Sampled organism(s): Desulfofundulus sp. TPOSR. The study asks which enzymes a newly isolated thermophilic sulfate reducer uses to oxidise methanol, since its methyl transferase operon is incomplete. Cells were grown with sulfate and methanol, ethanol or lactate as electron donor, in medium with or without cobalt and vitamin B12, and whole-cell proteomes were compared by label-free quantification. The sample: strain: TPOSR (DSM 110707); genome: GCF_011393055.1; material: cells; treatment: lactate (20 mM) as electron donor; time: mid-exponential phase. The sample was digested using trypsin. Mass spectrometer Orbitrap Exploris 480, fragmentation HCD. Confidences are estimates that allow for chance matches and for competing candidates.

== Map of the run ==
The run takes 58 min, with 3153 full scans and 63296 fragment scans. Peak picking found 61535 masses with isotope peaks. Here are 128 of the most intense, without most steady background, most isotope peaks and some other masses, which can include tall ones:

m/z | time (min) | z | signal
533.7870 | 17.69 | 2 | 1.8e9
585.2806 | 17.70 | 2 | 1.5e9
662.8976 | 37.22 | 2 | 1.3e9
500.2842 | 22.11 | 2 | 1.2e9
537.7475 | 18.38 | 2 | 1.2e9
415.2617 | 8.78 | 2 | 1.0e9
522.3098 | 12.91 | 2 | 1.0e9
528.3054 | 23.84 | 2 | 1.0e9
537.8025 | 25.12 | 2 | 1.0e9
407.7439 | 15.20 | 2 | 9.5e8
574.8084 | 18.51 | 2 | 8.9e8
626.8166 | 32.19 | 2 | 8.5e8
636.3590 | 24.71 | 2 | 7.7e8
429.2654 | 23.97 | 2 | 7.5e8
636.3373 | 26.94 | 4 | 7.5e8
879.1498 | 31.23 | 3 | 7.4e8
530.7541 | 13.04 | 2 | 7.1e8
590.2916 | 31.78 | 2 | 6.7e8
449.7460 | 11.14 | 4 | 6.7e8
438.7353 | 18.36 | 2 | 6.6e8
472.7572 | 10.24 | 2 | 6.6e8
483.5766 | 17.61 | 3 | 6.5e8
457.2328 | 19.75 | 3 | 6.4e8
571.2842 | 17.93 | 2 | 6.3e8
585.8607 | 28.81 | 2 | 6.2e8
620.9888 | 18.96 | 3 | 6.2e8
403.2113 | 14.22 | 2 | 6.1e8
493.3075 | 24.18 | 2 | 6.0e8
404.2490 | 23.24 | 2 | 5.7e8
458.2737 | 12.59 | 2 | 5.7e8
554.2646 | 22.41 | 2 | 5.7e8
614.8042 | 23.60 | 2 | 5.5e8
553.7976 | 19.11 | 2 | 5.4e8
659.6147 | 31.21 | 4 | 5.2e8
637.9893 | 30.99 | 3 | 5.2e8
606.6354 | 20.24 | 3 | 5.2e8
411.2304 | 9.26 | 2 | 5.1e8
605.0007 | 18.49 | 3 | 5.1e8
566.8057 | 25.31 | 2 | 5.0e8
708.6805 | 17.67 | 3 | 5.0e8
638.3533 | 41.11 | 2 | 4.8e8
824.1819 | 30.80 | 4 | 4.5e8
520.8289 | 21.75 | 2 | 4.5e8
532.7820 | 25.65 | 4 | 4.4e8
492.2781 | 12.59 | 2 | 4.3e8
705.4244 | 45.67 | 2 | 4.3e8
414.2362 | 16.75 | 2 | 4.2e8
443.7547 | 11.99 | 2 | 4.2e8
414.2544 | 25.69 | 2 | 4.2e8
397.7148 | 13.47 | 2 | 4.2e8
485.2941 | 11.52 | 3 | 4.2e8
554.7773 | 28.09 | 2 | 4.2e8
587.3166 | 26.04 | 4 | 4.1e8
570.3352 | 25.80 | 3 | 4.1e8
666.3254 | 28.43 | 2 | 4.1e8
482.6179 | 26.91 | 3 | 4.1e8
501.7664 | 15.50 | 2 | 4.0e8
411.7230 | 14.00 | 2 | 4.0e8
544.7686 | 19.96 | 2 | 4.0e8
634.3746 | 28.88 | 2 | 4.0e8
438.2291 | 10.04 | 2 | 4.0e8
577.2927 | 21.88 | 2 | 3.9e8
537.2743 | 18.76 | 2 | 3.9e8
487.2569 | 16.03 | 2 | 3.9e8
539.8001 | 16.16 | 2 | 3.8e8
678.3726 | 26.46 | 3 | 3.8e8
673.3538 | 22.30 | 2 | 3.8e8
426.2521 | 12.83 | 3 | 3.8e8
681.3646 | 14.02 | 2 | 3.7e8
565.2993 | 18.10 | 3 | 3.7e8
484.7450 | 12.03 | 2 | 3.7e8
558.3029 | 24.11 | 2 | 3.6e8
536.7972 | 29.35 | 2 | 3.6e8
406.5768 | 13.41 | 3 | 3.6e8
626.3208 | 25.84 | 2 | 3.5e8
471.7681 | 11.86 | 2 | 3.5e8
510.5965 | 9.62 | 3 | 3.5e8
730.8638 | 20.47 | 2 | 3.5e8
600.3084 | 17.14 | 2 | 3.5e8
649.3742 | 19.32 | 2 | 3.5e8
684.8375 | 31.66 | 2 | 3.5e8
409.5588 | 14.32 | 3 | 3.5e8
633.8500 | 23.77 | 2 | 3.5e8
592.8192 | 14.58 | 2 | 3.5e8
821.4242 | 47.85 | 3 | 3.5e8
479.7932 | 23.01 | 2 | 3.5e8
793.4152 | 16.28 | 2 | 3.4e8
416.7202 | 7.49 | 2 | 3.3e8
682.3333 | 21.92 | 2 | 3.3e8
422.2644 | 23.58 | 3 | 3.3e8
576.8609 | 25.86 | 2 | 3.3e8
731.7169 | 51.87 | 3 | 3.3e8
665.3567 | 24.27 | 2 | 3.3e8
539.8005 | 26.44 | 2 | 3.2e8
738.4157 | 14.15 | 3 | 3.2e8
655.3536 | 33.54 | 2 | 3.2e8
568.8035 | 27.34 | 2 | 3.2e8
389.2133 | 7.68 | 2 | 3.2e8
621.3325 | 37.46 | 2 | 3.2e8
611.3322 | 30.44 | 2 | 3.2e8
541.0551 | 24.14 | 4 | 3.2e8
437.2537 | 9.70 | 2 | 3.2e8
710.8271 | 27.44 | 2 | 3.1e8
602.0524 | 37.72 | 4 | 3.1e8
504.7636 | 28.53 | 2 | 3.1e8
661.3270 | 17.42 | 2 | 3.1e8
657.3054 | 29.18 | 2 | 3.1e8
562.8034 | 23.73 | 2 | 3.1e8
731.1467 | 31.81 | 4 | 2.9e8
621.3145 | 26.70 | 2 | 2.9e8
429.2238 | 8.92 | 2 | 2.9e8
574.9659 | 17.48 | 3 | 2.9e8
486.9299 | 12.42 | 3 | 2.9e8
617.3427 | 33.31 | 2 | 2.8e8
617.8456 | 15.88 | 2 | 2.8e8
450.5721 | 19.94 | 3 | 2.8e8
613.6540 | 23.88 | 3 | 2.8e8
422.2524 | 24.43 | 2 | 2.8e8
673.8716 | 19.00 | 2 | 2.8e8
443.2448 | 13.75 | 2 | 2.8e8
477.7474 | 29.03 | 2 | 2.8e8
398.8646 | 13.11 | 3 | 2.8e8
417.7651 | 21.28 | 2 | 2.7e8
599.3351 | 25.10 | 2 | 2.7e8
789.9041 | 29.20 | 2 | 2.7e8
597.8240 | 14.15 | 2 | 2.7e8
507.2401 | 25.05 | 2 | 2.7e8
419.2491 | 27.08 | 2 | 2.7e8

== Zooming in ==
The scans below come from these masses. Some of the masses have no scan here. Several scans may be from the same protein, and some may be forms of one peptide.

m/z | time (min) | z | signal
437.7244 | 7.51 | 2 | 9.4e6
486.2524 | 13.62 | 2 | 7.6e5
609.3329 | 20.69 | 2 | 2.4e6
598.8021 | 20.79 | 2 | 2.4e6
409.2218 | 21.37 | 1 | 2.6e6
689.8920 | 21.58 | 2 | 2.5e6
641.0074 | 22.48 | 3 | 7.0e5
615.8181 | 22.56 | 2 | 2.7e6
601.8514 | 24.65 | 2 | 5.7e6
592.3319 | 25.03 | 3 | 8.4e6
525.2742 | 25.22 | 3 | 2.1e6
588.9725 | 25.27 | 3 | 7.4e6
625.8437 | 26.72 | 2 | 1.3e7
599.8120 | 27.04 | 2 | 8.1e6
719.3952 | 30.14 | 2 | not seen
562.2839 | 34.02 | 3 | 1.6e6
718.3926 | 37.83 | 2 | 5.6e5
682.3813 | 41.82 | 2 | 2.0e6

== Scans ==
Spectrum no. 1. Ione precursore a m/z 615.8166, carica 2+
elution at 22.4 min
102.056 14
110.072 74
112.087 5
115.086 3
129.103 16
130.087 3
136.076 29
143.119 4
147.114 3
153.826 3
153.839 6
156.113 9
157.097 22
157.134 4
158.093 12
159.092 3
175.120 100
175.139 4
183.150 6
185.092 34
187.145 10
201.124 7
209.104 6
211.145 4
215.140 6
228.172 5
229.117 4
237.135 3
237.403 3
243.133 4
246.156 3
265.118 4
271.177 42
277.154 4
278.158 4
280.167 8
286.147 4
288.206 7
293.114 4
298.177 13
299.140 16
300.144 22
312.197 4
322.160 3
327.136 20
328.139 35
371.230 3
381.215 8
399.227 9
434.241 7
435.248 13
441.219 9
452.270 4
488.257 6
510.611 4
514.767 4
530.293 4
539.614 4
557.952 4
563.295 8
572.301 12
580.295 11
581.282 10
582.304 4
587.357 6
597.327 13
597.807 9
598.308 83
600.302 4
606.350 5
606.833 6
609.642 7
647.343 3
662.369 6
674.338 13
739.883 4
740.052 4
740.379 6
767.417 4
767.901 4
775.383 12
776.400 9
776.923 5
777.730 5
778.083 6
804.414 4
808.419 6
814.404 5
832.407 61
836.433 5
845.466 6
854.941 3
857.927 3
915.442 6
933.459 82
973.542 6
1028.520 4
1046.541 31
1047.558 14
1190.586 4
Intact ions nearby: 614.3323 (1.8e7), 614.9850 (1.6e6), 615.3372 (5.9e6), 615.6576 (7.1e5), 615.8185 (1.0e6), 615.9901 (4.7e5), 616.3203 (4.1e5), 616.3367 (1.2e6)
First choice: SPLTGTWNQAR, almost certain
Annotation:
imm. R-17	112.087
a2	157.097
y1-17	158.093
imm. W	159.092
y1	175.120
b2	185.092
y2	246.156
b3-18	280.167
b3	298.177
a4	371.230
b4-18	381.215
b4	399.227
y4	488.257
y9-18^2	514.767
y10-18^2	563.295
y10^2	572.301
y5	674.338
y6	775.383
y7-18	814.404
y7	832.407
y8-18	915.442
y8	933.459
y9-18	1028.520
y9	1046.541

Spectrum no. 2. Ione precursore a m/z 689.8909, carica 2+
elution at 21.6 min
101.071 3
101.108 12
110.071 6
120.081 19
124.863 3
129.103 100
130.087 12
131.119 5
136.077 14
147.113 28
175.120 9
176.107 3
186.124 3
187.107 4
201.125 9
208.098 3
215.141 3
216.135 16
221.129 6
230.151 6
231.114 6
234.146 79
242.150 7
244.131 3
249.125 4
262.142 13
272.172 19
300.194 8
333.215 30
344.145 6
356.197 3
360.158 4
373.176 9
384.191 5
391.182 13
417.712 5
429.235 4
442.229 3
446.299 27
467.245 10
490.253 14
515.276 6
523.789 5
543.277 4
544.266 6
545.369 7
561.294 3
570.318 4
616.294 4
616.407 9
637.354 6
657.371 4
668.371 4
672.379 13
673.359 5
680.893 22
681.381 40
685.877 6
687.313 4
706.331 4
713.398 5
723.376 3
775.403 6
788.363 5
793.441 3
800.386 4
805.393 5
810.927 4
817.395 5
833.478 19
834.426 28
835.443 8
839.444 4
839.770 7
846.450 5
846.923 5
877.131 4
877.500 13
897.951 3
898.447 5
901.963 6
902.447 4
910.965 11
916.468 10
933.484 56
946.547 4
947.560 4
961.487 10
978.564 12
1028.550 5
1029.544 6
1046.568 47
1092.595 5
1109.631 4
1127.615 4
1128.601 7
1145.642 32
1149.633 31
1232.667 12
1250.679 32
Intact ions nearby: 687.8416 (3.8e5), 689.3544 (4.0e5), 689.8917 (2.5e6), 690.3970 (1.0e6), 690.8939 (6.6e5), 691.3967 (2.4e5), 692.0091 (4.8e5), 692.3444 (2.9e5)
First choice: KTGNTNFAVLVSK, almost certain
Annotation:
a1	101.108
imm. F	120.081
y1-18	129.103
y1-17	130.087
y1	147.113
int(VS)	187.107
y2-18	216.135
b2	230.151
y2	234.146
y6-17^2	300.194
y3	333.215
b4-17	384.191
b8^2	417.712
y4	446.299
b9^2	467.245
b10-17^2	515.276
b10^2	523.789
y5	545.369
y6	616.407
precursor-18^2	680.893
precursor-17^2	681.381
b8-17	817.395
b9	933.484
y9	978.564
b10-18	1028.550
b10-17	1029.544
b10	1046.568
b11-18	1127.615
b11-17	1128.601
b11	1145.642
y11	1149.633
b12	1232.667
y12	1250.679

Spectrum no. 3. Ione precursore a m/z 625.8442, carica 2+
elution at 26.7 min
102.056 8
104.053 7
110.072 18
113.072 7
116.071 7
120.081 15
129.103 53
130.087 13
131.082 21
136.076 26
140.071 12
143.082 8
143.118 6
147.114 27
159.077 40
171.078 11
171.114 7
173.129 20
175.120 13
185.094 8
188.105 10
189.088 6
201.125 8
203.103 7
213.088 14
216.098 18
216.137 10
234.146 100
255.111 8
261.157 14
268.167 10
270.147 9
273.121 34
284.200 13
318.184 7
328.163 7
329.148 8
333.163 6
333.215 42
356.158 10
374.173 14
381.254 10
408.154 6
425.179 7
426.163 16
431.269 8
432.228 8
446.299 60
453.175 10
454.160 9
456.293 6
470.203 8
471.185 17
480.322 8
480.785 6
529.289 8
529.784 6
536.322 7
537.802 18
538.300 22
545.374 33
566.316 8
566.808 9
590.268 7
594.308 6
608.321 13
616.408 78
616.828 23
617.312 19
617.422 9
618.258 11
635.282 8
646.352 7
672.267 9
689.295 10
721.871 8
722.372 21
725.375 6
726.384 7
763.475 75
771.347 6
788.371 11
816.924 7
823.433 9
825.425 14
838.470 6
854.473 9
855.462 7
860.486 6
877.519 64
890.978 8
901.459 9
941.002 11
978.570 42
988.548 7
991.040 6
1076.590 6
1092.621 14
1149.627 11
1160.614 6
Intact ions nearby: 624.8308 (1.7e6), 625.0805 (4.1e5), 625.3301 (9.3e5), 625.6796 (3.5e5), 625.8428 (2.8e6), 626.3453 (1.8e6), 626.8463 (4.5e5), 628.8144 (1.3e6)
Against scan 2, this peptide measures about 128.09 Da lighter. Recurring here: that scan's y1, y2, y3, y4, y5, y6, y9 and y11.
First choice: TGNTNFAVLVSK, almost certain
Annotation:
imm. F	120.081
y1-18	129.103
y1-17	130.087
a2	131.082
int(AV-28)	143.118
y1	147.114
b2	159.077
int(AV)	171.114
int(NT-28)	188.105
int(NT)	216.098
y2-18	216.137
y2	234.146
b3-18	255.111
b3	273.121
int(AVL)	284.200
int(FAV)	318.184
y3	333.215
b4-18	356.158
b4	374.173
int(FAVL)	431.269
int(NFAV)	432.228
y4	446.299
b5-18	470.203
b5-17	471.185
y9-18^2	480.785
y10-18^2	537.802
y10-17^2	538.300
y5	545.374
y11-18^2	566.316
y11-17^2	566.808
y6	616.408
b6-17	618.258
b6	635.282
b7-17	689.295
y7	763.475
y8-17	860.486
y8	877.519
y9	978.570
y11	1149.627

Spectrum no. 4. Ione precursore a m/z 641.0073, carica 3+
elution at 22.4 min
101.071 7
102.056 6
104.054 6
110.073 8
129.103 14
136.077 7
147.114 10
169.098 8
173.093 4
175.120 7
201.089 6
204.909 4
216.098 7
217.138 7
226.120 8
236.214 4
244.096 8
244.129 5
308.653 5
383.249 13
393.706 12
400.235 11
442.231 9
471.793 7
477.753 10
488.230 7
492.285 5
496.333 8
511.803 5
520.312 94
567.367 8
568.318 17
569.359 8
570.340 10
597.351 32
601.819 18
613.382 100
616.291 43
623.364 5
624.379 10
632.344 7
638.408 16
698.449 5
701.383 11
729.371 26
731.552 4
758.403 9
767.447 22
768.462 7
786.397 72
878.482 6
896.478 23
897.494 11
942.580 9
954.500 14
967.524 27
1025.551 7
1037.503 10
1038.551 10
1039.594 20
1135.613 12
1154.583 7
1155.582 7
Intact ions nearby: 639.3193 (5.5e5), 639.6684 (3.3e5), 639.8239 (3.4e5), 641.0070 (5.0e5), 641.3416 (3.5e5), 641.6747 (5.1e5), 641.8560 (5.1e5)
First choice: RMAEQLGPAAEEAAIHVK, almost certain
Annotation:
imm. Q	101.071
imm. E	102.056
imm. M	104.054
imm. H	110.073
y1-18	129.103
y1	147.114
int(PA)	169.098
int(AE-28)	173.093
int(AE)	201.089
int(GPA)	226.120
b5^2	308.653
y3	383.249
b7^2	393.706
b8^2	442.231
b9^2	477.753
b4	488.230
y4	496.333
y5	567.367
y11^2	568.318
b5	616.291
y6	638.408
a6	701.383
b6	729.371
a7	758.403
y7	767.447
b7	786.397
y8-18	878.482
y8	896.478
b9	954.500
y9	967.524
y10	1038.551
y11	1135.613
b11	1154.583
b11 isotope	1155.582

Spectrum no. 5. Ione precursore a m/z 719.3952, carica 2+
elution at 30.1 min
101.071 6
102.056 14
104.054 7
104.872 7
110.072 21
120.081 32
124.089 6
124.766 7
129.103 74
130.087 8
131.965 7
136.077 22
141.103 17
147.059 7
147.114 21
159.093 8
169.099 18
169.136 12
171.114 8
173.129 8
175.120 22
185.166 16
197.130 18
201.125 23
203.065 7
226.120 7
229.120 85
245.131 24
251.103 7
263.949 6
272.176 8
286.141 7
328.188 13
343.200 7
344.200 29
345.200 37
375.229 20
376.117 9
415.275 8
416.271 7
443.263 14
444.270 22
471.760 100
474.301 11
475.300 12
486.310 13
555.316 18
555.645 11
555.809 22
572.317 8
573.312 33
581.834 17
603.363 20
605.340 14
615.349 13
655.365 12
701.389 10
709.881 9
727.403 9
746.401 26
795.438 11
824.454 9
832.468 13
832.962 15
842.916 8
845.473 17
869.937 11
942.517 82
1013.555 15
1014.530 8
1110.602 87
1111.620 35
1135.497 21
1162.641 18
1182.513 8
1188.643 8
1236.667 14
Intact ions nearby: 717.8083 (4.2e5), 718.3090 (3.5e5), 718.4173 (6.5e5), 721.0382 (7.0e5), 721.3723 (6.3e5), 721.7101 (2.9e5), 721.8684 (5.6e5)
First choice: VEVPAPVMEPLTR, almost certain
Annotation:
imm. E	102.056
imm. M	104.054
y1	175.120
a2	201.125
b2	229.120
b3	328.188
y8^2	471.760
y4	486.310
y10^2	555.809
y11^2	605.340
y5	615.349
y6	746.401
y7	845.473
y8	942.517
y9	1013.555
y10	1110.602
b11	1162.641

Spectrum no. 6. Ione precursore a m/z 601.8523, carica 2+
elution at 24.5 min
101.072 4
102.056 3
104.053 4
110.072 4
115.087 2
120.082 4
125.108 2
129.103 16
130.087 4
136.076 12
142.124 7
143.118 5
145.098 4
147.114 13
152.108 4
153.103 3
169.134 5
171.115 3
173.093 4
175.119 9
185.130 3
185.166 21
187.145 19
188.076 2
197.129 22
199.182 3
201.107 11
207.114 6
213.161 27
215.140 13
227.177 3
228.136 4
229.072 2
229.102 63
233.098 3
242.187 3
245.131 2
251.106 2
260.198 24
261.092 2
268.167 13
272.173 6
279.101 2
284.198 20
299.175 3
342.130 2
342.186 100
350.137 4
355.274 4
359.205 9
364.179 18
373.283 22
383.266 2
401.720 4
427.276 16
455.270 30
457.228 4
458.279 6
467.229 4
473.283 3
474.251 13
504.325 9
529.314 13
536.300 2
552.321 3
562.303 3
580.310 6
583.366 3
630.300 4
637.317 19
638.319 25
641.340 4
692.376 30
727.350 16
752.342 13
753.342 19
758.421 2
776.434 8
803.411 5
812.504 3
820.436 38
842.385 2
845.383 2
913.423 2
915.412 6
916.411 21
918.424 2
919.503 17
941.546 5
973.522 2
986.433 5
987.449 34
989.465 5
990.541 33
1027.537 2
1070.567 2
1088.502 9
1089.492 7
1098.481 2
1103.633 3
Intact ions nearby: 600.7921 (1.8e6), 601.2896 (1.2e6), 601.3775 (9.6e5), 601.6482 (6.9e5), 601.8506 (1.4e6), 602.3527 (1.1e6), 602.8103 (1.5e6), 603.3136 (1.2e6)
First choice: VLAVQYAVSPR, almost certain
Annotation:
imm. Q	101.072
imm. Y	136.076
y1	175.119
a2	185.166
b2	213.161
y2	272.173
b3	284.198
int(AVQ)	299.175
a4	355.274
y3	359.205
b4	383.266
y7-18^2	401.720
y4	458.279
y5	529.314
y10^2	552.321
y6	692.376
y7-17	803.411
y7	820.436
y8	919.503
y9-17	973.522
y9	990.541
y10	1103.633

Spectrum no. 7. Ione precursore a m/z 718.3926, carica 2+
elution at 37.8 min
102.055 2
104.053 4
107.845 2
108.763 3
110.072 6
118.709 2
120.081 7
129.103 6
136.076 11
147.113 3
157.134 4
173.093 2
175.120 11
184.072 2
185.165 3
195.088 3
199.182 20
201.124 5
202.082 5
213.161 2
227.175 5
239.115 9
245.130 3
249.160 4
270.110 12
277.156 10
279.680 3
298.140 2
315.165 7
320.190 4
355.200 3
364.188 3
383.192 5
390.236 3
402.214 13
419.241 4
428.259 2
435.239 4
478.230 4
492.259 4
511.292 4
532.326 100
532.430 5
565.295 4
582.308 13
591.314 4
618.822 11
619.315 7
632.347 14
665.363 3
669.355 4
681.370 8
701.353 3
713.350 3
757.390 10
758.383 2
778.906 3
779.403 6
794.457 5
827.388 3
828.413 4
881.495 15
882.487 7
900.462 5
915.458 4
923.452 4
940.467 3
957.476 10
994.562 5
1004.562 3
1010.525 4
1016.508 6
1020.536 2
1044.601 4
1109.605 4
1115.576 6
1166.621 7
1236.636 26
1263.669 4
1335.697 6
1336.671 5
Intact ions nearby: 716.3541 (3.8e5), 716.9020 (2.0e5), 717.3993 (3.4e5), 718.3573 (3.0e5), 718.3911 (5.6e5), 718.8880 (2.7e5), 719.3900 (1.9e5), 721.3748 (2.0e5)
First choice: ATPGDLSLVFPYR, highly likely
Annotation:
imm. F	120.081
imm. Y	136.076
b2	173.093
y1	175.120
y3	435.239
y4	582.308
y11^2	632.347
y5	681.370
y6	794.457
y7	881.495
y8	994.562
y9	1109.605
y10	1166.621
y11	1263.669

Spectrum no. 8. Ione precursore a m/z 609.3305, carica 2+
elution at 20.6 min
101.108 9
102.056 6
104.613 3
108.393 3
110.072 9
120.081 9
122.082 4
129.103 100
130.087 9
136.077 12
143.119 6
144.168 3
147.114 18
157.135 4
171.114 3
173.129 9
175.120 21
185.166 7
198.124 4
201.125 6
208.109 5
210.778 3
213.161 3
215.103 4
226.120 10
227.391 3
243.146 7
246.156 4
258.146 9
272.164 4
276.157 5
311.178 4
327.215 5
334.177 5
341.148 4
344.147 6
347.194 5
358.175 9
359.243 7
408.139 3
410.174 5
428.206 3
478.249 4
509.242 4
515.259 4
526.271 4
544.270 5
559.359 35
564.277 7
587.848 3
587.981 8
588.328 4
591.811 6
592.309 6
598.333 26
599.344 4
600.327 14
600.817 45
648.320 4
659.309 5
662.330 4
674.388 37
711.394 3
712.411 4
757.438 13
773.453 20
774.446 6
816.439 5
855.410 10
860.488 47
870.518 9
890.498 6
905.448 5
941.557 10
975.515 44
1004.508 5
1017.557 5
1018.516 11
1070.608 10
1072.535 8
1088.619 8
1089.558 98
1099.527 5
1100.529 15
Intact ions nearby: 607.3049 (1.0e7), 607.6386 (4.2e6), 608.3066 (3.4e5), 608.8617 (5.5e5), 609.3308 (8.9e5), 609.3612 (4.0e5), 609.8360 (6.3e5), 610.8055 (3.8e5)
First choice: KNDSVDSLLAR, almost certain
Annotation:
a1	101.108
int(SL-28)	173.129
y1	175.120
int(SL)	201.125
int(VD)	215.103
b2-17	226.120
b2	243.146
y2	246.156
b3-17	341.148
b3	358.175
y3	359.243
b5-18	526.271
b5	544.270
y5	559.359
precursor-18^2	600.327
precursor-17^2	600.817
b6	659.309
y6	674.388
y7	773.453
y8	860.488
y9	975.515
y10-17	1072.535
y10	1089.558

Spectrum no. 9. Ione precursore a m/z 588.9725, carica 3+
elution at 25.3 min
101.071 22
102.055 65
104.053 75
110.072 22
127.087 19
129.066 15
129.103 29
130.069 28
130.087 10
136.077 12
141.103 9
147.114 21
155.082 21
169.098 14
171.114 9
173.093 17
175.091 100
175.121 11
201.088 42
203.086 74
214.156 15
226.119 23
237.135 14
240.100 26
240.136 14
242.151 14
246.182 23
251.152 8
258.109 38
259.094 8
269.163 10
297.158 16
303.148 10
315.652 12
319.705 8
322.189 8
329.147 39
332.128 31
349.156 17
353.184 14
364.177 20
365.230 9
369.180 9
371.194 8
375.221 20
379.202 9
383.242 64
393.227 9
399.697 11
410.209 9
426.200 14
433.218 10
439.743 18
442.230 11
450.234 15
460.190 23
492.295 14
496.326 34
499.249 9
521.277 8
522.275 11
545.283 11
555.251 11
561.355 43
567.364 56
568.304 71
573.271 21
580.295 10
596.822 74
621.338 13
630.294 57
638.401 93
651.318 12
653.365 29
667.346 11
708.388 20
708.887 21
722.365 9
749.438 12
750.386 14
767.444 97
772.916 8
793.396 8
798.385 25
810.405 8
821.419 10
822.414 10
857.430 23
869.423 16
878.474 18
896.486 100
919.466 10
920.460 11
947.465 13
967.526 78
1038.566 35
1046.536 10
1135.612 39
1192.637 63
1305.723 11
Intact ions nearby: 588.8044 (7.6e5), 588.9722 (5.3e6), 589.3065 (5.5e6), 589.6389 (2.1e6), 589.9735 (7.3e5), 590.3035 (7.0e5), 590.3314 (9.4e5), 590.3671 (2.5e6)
Against scan 4, this peptide measures about 156.10 Da lighter. Shared peaks include scan 4's y4, y5, y6, y7, y8, y9, y10 and y11. Moved by the same mass: scan 4's b4 to 332.128 (b3 here), b5 to 460.190 (b4 here), b6 to 573.271 (b5 here), b7 to 630.294 (b6 here), b9 to 798.385 (b8 here).
First choice: MAEQLGPAAEEAAIHVK, almost certain
Annotation:
imm. Q	101.071
imm. E	102.055
imm. M	104.053
imm. H	110.072
int(GP-28)	127.087
y1-18	129.103
y1-17	130.087
int(PA-28)	141.103
y1	147.114
int(GP)	155.082
int(PA)	169.098
int(LG)	171.114
int(AE-28)	173.093
a2	175.091
int(AE)	201.088
b2	203.086
int(QL-28)	214.156
int(GPA)	226.119
int(HV)	237.135
int(EQ-18)	240.100
int(PAA)	240.136
int(QL)	242.151
y2	246.182
int(IH)	251.152
int(EQ)	258.109
int(EE)	259.094
int(GPAA)	297.158
y6^2	319.705
int(AIH)	322.189
int(AEQ)	329.147
b3	332.128
int(EQL-18)	353.184
y3-18	365.230
int(PAAE)	369.180
int(EQL)	371.194
y7-18^2	375.221
y3	383.242
int(AAIH)	393.227
y8-18^2	439.743
int(AEQL)	442.230
b4	460.190
y4	496.326
y5	567.364
b5	573.271
y12^2	596.822
b6	630.294
y6	638.401
y13^2	653.365
y14-18^2	708.388
y14-17^2	708.887
y7-18	749.438
y7	767.444
y15-18^2	772.916
b8	798.385
b9	869.423
y8-18	878.474
y8	896.486
y9	967.526
y10	1038.566
y11	1135.612
y12	1192.637
y13	1305.723

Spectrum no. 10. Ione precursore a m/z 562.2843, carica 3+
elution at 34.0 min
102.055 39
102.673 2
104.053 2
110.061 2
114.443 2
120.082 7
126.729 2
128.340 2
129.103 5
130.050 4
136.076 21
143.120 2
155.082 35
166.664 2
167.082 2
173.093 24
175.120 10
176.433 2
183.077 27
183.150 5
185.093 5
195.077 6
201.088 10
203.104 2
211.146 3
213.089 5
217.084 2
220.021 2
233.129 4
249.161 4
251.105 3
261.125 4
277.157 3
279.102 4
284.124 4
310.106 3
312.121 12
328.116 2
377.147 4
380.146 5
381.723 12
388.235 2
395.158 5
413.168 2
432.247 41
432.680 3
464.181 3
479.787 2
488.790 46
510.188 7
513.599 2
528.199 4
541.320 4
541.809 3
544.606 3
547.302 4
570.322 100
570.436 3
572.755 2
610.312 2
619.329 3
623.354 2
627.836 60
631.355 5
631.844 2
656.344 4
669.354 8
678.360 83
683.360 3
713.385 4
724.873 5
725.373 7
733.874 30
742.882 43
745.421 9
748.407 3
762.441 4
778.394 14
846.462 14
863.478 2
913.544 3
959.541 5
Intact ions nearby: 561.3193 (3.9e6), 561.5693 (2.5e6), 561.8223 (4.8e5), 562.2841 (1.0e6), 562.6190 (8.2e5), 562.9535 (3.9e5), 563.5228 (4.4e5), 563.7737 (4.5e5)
First choice: not identified

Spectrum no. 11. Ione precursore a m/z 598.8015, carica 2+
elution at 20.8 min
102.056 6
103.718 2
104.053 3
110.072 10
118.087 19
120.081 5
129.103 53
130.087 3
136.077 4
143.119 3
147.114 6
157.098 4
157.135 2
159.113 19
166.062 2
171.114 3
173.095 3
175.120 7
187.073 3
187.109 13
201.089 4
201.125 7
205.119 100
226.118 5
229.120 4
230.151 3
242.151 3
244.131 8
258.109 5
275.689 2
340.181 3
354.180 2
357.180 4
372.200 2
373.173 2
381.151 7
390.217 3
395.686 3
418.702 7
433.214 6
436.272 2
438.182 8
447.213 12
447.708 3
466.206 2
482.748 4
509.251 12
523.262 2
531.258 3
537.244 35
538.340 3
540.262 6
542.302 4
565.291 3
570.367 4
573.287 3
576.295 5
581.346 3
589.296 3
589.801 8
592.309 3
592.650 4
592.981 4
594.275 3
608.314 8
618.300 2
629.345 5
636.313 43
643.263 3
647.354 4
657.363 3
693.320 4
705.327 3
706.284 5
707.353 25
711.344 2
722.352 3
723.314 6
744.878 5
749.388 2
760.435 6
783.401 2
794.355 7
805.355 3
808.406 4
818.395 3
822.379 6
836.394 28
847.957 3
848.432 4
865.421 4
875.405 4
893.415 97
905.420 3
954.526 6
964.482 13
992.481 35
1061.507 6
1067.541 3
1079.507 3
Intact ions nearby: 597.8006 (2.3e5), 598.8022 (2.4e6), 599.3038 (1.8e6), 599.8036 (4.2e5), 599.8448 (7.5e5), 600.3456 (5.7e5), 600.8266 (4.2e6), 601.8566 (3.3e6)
First choice: unassigned

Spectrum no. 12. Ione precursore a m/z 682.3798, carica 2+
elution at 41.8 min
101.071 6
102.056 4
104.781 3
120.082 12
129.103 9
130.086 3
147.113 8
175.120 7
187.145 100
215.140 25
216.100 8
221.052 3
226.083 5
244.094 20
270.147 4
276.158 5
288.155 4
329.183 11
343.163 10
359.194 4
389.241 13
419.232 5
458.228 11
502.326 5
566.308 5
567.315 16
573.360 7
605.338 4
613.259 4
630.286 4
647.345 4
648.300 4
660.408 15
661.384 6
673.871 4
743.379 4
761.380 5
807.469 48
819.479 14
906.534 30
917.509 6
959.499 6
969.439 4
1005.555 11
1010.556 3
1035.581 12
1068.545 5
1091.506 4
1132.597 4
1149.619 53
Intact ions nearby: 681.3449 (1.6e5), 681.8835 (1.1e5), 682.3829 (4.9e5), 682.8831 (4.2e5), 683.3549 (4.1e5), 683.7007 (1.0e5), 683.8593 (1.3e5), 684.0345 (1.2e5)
First choice: TINEVFSAILEK, almost certain
Annotation:
imm. E	102.056
imm. F	120.082
y1-18	129.103
y1-17	130.086
y1	147.113
a2	187.145
b2	215.140
int(NE-28)	216.100
int(NE-18)	226.083
int(NE)	244.094
y2	276.158
b3	329.183
int(NEV)	343.163
y3	389.241
int(FSAI)	419.232
b4	458.228
y4	502.326
y10-18^2	566.308
y5	573.360
precursor-17^2	673.871
y7	807.469
y8	906.534
y9	1035.581
y10-17	1132.597
y10	1149.619

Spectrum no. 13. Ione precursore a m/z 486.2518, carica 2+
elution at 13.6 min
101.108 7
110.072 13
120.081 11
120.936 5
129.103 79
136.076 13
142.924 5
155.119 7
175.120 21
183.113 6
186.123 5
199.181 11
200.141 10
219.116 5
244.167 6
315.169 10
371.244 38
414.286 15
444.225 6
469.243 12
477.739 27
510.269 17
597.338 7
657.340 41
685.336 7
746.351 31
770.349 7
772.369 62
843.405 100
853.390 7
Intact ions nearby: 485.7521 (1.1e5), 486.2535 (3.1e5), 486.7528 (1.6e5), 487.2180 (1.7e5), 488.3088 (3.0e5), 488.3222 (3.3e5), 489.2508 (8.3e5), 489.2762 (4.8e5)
First choice: KADFATYR, almost certain
Annotation:
a1	101.108
imm. F	120.081
imm. Y	136.076
y1	175.120
b2-17	183.113
b2	200.141
int(FA)	219.116
b3	315.169
b4-18	444.225
precursor-17^2	477.739
y4	510.269
y5	657.340
y6	772.369
y7	843.405

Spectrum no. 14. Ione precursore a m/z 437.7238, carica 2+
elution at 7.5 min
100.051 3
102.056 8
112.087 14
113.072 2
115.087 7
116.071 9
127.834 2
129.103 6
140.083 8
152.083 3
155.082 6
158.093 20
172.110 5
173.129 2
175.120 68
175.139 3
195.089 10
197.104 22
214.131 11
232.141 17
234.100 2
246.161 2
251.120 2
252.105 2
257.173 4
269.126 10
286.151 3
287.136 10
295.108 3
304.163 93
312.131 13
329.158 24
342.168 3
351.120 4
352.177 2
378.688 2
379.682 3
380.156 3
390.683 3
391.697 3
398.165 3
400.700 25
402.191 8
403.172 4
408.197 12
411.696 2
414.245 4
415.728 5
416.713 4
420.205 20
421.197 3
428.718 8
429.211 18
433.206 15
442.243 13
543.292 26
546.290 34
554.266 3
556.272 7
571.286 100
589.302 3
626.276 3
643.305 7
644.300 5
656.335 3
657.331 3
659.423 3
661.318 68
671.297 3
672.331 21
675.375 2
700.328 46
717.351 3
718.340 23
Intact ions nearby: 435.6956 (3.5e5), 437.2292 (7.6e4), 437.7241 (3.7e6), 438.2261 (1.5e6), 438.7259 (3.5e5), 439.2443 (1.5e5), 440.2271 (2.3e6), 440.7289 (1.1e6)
First choice: GRDLEER, almost certain
Annotation:
imm. E	102.056
imm. R-17	112.087
y1-17	158.093
y1	175.120
b2-17	197.104
b2	214.131
y2-18	286.151
y2-17	287.136
y2	304.163
b3-17	312.131
b3	329.158
y6-17^2	400.700
a4	414.245
precursor-18^2	428.718
precursor-17^2	429.211
y3	433.206
b4	442.243
a5	543.292
y4	546.290
b5	571.286
y5-18	643.305
y5	661.318
a6	672.331
b6	700.328

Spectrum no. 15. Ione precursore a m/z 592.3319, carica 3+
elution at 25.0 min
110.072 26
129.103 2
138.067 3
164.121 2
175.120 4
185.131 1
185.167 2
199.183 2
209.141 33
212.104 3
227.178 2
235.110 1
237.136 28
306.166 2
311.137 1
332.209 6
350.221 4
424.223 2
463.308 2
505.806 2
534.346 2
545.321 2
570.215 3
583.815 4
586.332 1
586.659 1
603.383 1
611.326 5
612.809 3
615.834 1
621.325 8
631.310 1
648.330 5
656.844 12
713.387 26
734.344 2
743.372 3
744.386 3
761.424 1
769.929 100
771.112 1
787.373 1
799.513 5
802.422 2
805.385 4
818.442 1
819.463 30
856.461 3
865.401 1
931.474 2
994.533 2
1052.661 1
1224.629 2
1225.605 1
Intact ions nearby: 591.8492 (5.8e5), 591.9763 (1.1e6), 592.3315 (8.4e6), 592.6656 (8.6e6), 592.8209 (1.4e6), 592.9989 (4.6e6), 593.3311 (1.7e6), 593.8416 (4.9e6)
First choice: not identified

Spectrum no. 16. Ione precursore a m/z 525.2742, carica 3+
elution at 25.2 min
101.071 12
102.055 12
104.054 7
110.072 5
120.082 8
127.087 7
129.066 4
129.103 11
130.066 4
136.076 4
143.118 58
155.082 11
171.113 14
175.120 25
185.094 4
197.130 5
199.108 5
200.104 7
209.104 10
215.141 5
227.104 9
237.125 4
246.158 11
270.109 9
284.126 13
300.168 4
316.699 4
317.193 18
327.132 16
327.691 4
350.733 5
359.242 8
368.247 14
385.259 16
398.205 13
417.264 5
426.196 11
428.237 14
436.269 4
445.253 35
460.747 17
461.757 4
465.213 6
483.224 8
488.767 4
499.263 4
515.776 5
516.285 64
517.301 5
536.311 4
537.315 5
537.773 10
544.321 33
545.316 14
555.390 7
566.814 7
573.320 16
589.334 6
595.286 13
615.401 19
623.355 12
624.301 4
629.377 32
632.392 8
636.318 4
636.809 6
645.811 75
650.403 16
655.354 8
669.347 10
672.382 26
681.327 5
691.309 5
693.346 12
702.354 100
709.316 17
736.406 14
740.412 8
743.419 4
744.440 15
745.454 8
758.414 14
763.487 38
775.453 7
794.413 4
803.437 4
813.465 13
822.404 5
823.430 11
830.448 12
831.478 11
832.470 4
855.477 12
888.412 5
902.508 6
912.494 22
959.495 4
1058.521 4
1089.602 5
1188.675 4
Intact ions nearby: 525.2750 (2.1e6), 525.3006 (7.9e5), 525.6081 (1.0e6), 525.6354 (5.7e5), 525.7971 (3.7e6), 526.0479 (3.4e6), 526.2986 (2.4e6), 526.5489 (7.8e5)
First choice: GLLTDRDTEGMPLR, almost certain
Annotation:
imm. E	102.055
imm. M	104.054
a2	143.118
b2	171.113
y1	175.120
y3	385.259
y9^2	537.773
y5	573.320
b11^2	595.286
y11-18^2	636.809
y11^2	645.811
y12-18^2	693.346
b10	1058.521
Probably co-isolated: AHKVTLIPGDGVGPEIAQAAR/4 at m/z 525.80, with b2 209.104, y2 246.158, y3 317.193, b4 436.269, y4 445.253, b5 537.315, y6 629.377, b6 650.403, y7 758.414, b7 763.487, y9 912.494, b11 1089.602, b12 1188.675

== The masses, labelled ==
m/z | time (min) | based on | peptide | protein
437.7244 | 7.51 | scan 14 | GRDLEER | FAD-dependent protein C-terminal domain-containing protein (A0A1M6D481)
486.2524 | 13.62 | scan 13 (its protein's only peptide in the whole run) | KADFATYR | HlyD family secretion protein (A0A1M6HZN2) (rests on one peptide)
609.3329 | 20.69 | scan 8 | KNDSVDSLLAR | Diguanylate cyclase (GGDEF) domain-containing protein (A0A1M6EW85)
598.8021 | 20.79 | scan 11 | unknown | -
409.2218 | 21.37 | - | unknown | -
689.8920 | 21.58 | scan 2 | KTGNTNFAVLVSK | FAD-dependent protein C-terminal domain-containing protein (A0A1M6D481)
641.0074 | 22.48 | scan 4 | RMAEQLGPAAEEAAIHVK | Aldehyde:ferredoxin oxidoreductase (A0A1M6F8R4)
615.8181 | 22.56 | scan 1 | SPLTGTWNQAR | Aldehyde:ferredoxin oxidoreductase (A0A1M6F8R4)
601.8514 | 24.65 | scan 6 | VLAVQYAVSPR | Aldehyde:ferredoxin oxidoreductase (A0A1M6F8R4)
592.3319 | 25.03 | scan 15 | unknown | -
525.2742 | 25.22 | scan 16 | GLLTDRDTEGMPLR | Aldehyde:ferredoxin oxidoreductase (A0A1M6F8R4)
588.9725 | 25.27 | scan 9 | MAEQLGPAAEEAAIHVK | Aldehyde:ferredoxin oxidoreductase (A0A1M6F8R4)
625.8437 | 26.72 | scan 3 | TGNTNFAVLVSK | FAD-dependent protein C-terminal domain-containing protein (A0A1M6D481)
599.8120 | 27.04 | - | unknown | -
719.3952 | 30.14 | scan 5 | VEVPAPVMEPLTR | FAD-dependent protein C-terminal domain-containing protein (A0A1M6D481)
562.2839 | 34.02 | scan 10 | unknown | -
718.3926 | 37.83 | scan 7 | ATPGDLSLVFPYR | FAD-dependent protein C-terminal domain-containing protein (A0A1M6D481)
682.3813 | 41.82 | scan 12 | TINEVFSAILEK | Diguanylate cyclase (GGDEF) domain-containing protein (A0A1M6EW85)

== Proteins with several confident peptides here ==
- Scans 1, 4, 6, 9 and 16: 5 peptides of Aldehyde:ferredoxin oxidoreductase (SAMN02745219_01404, A0A1M6F8R4, Desulfofundulus thermosubterraneus). These scans cover residues 84-94, 364-377, 407-424 and 439-449 of its 627 residues.
- Scans 2, 3, 5, 7 and 14: 5 peptides of FAD-dependent protein C-terminal domain-containing protein (SAMN02745219_00819, A0A1M6D481, Desulfofundulus thermosubterraneus). These scans cover residues 38-44, 237-249, 298-310 and 368-380 of its 465 residues.
- Scans 8 and 12: 2 peptides of Diguanylate cyclase (GGDEF) domain-containing protein (SAMN02745219_01302, A0A1M6EW85, Desulfofundulus thermosubterraneus). These scans cover residues 132-143 and 440-450 of its 471 residues.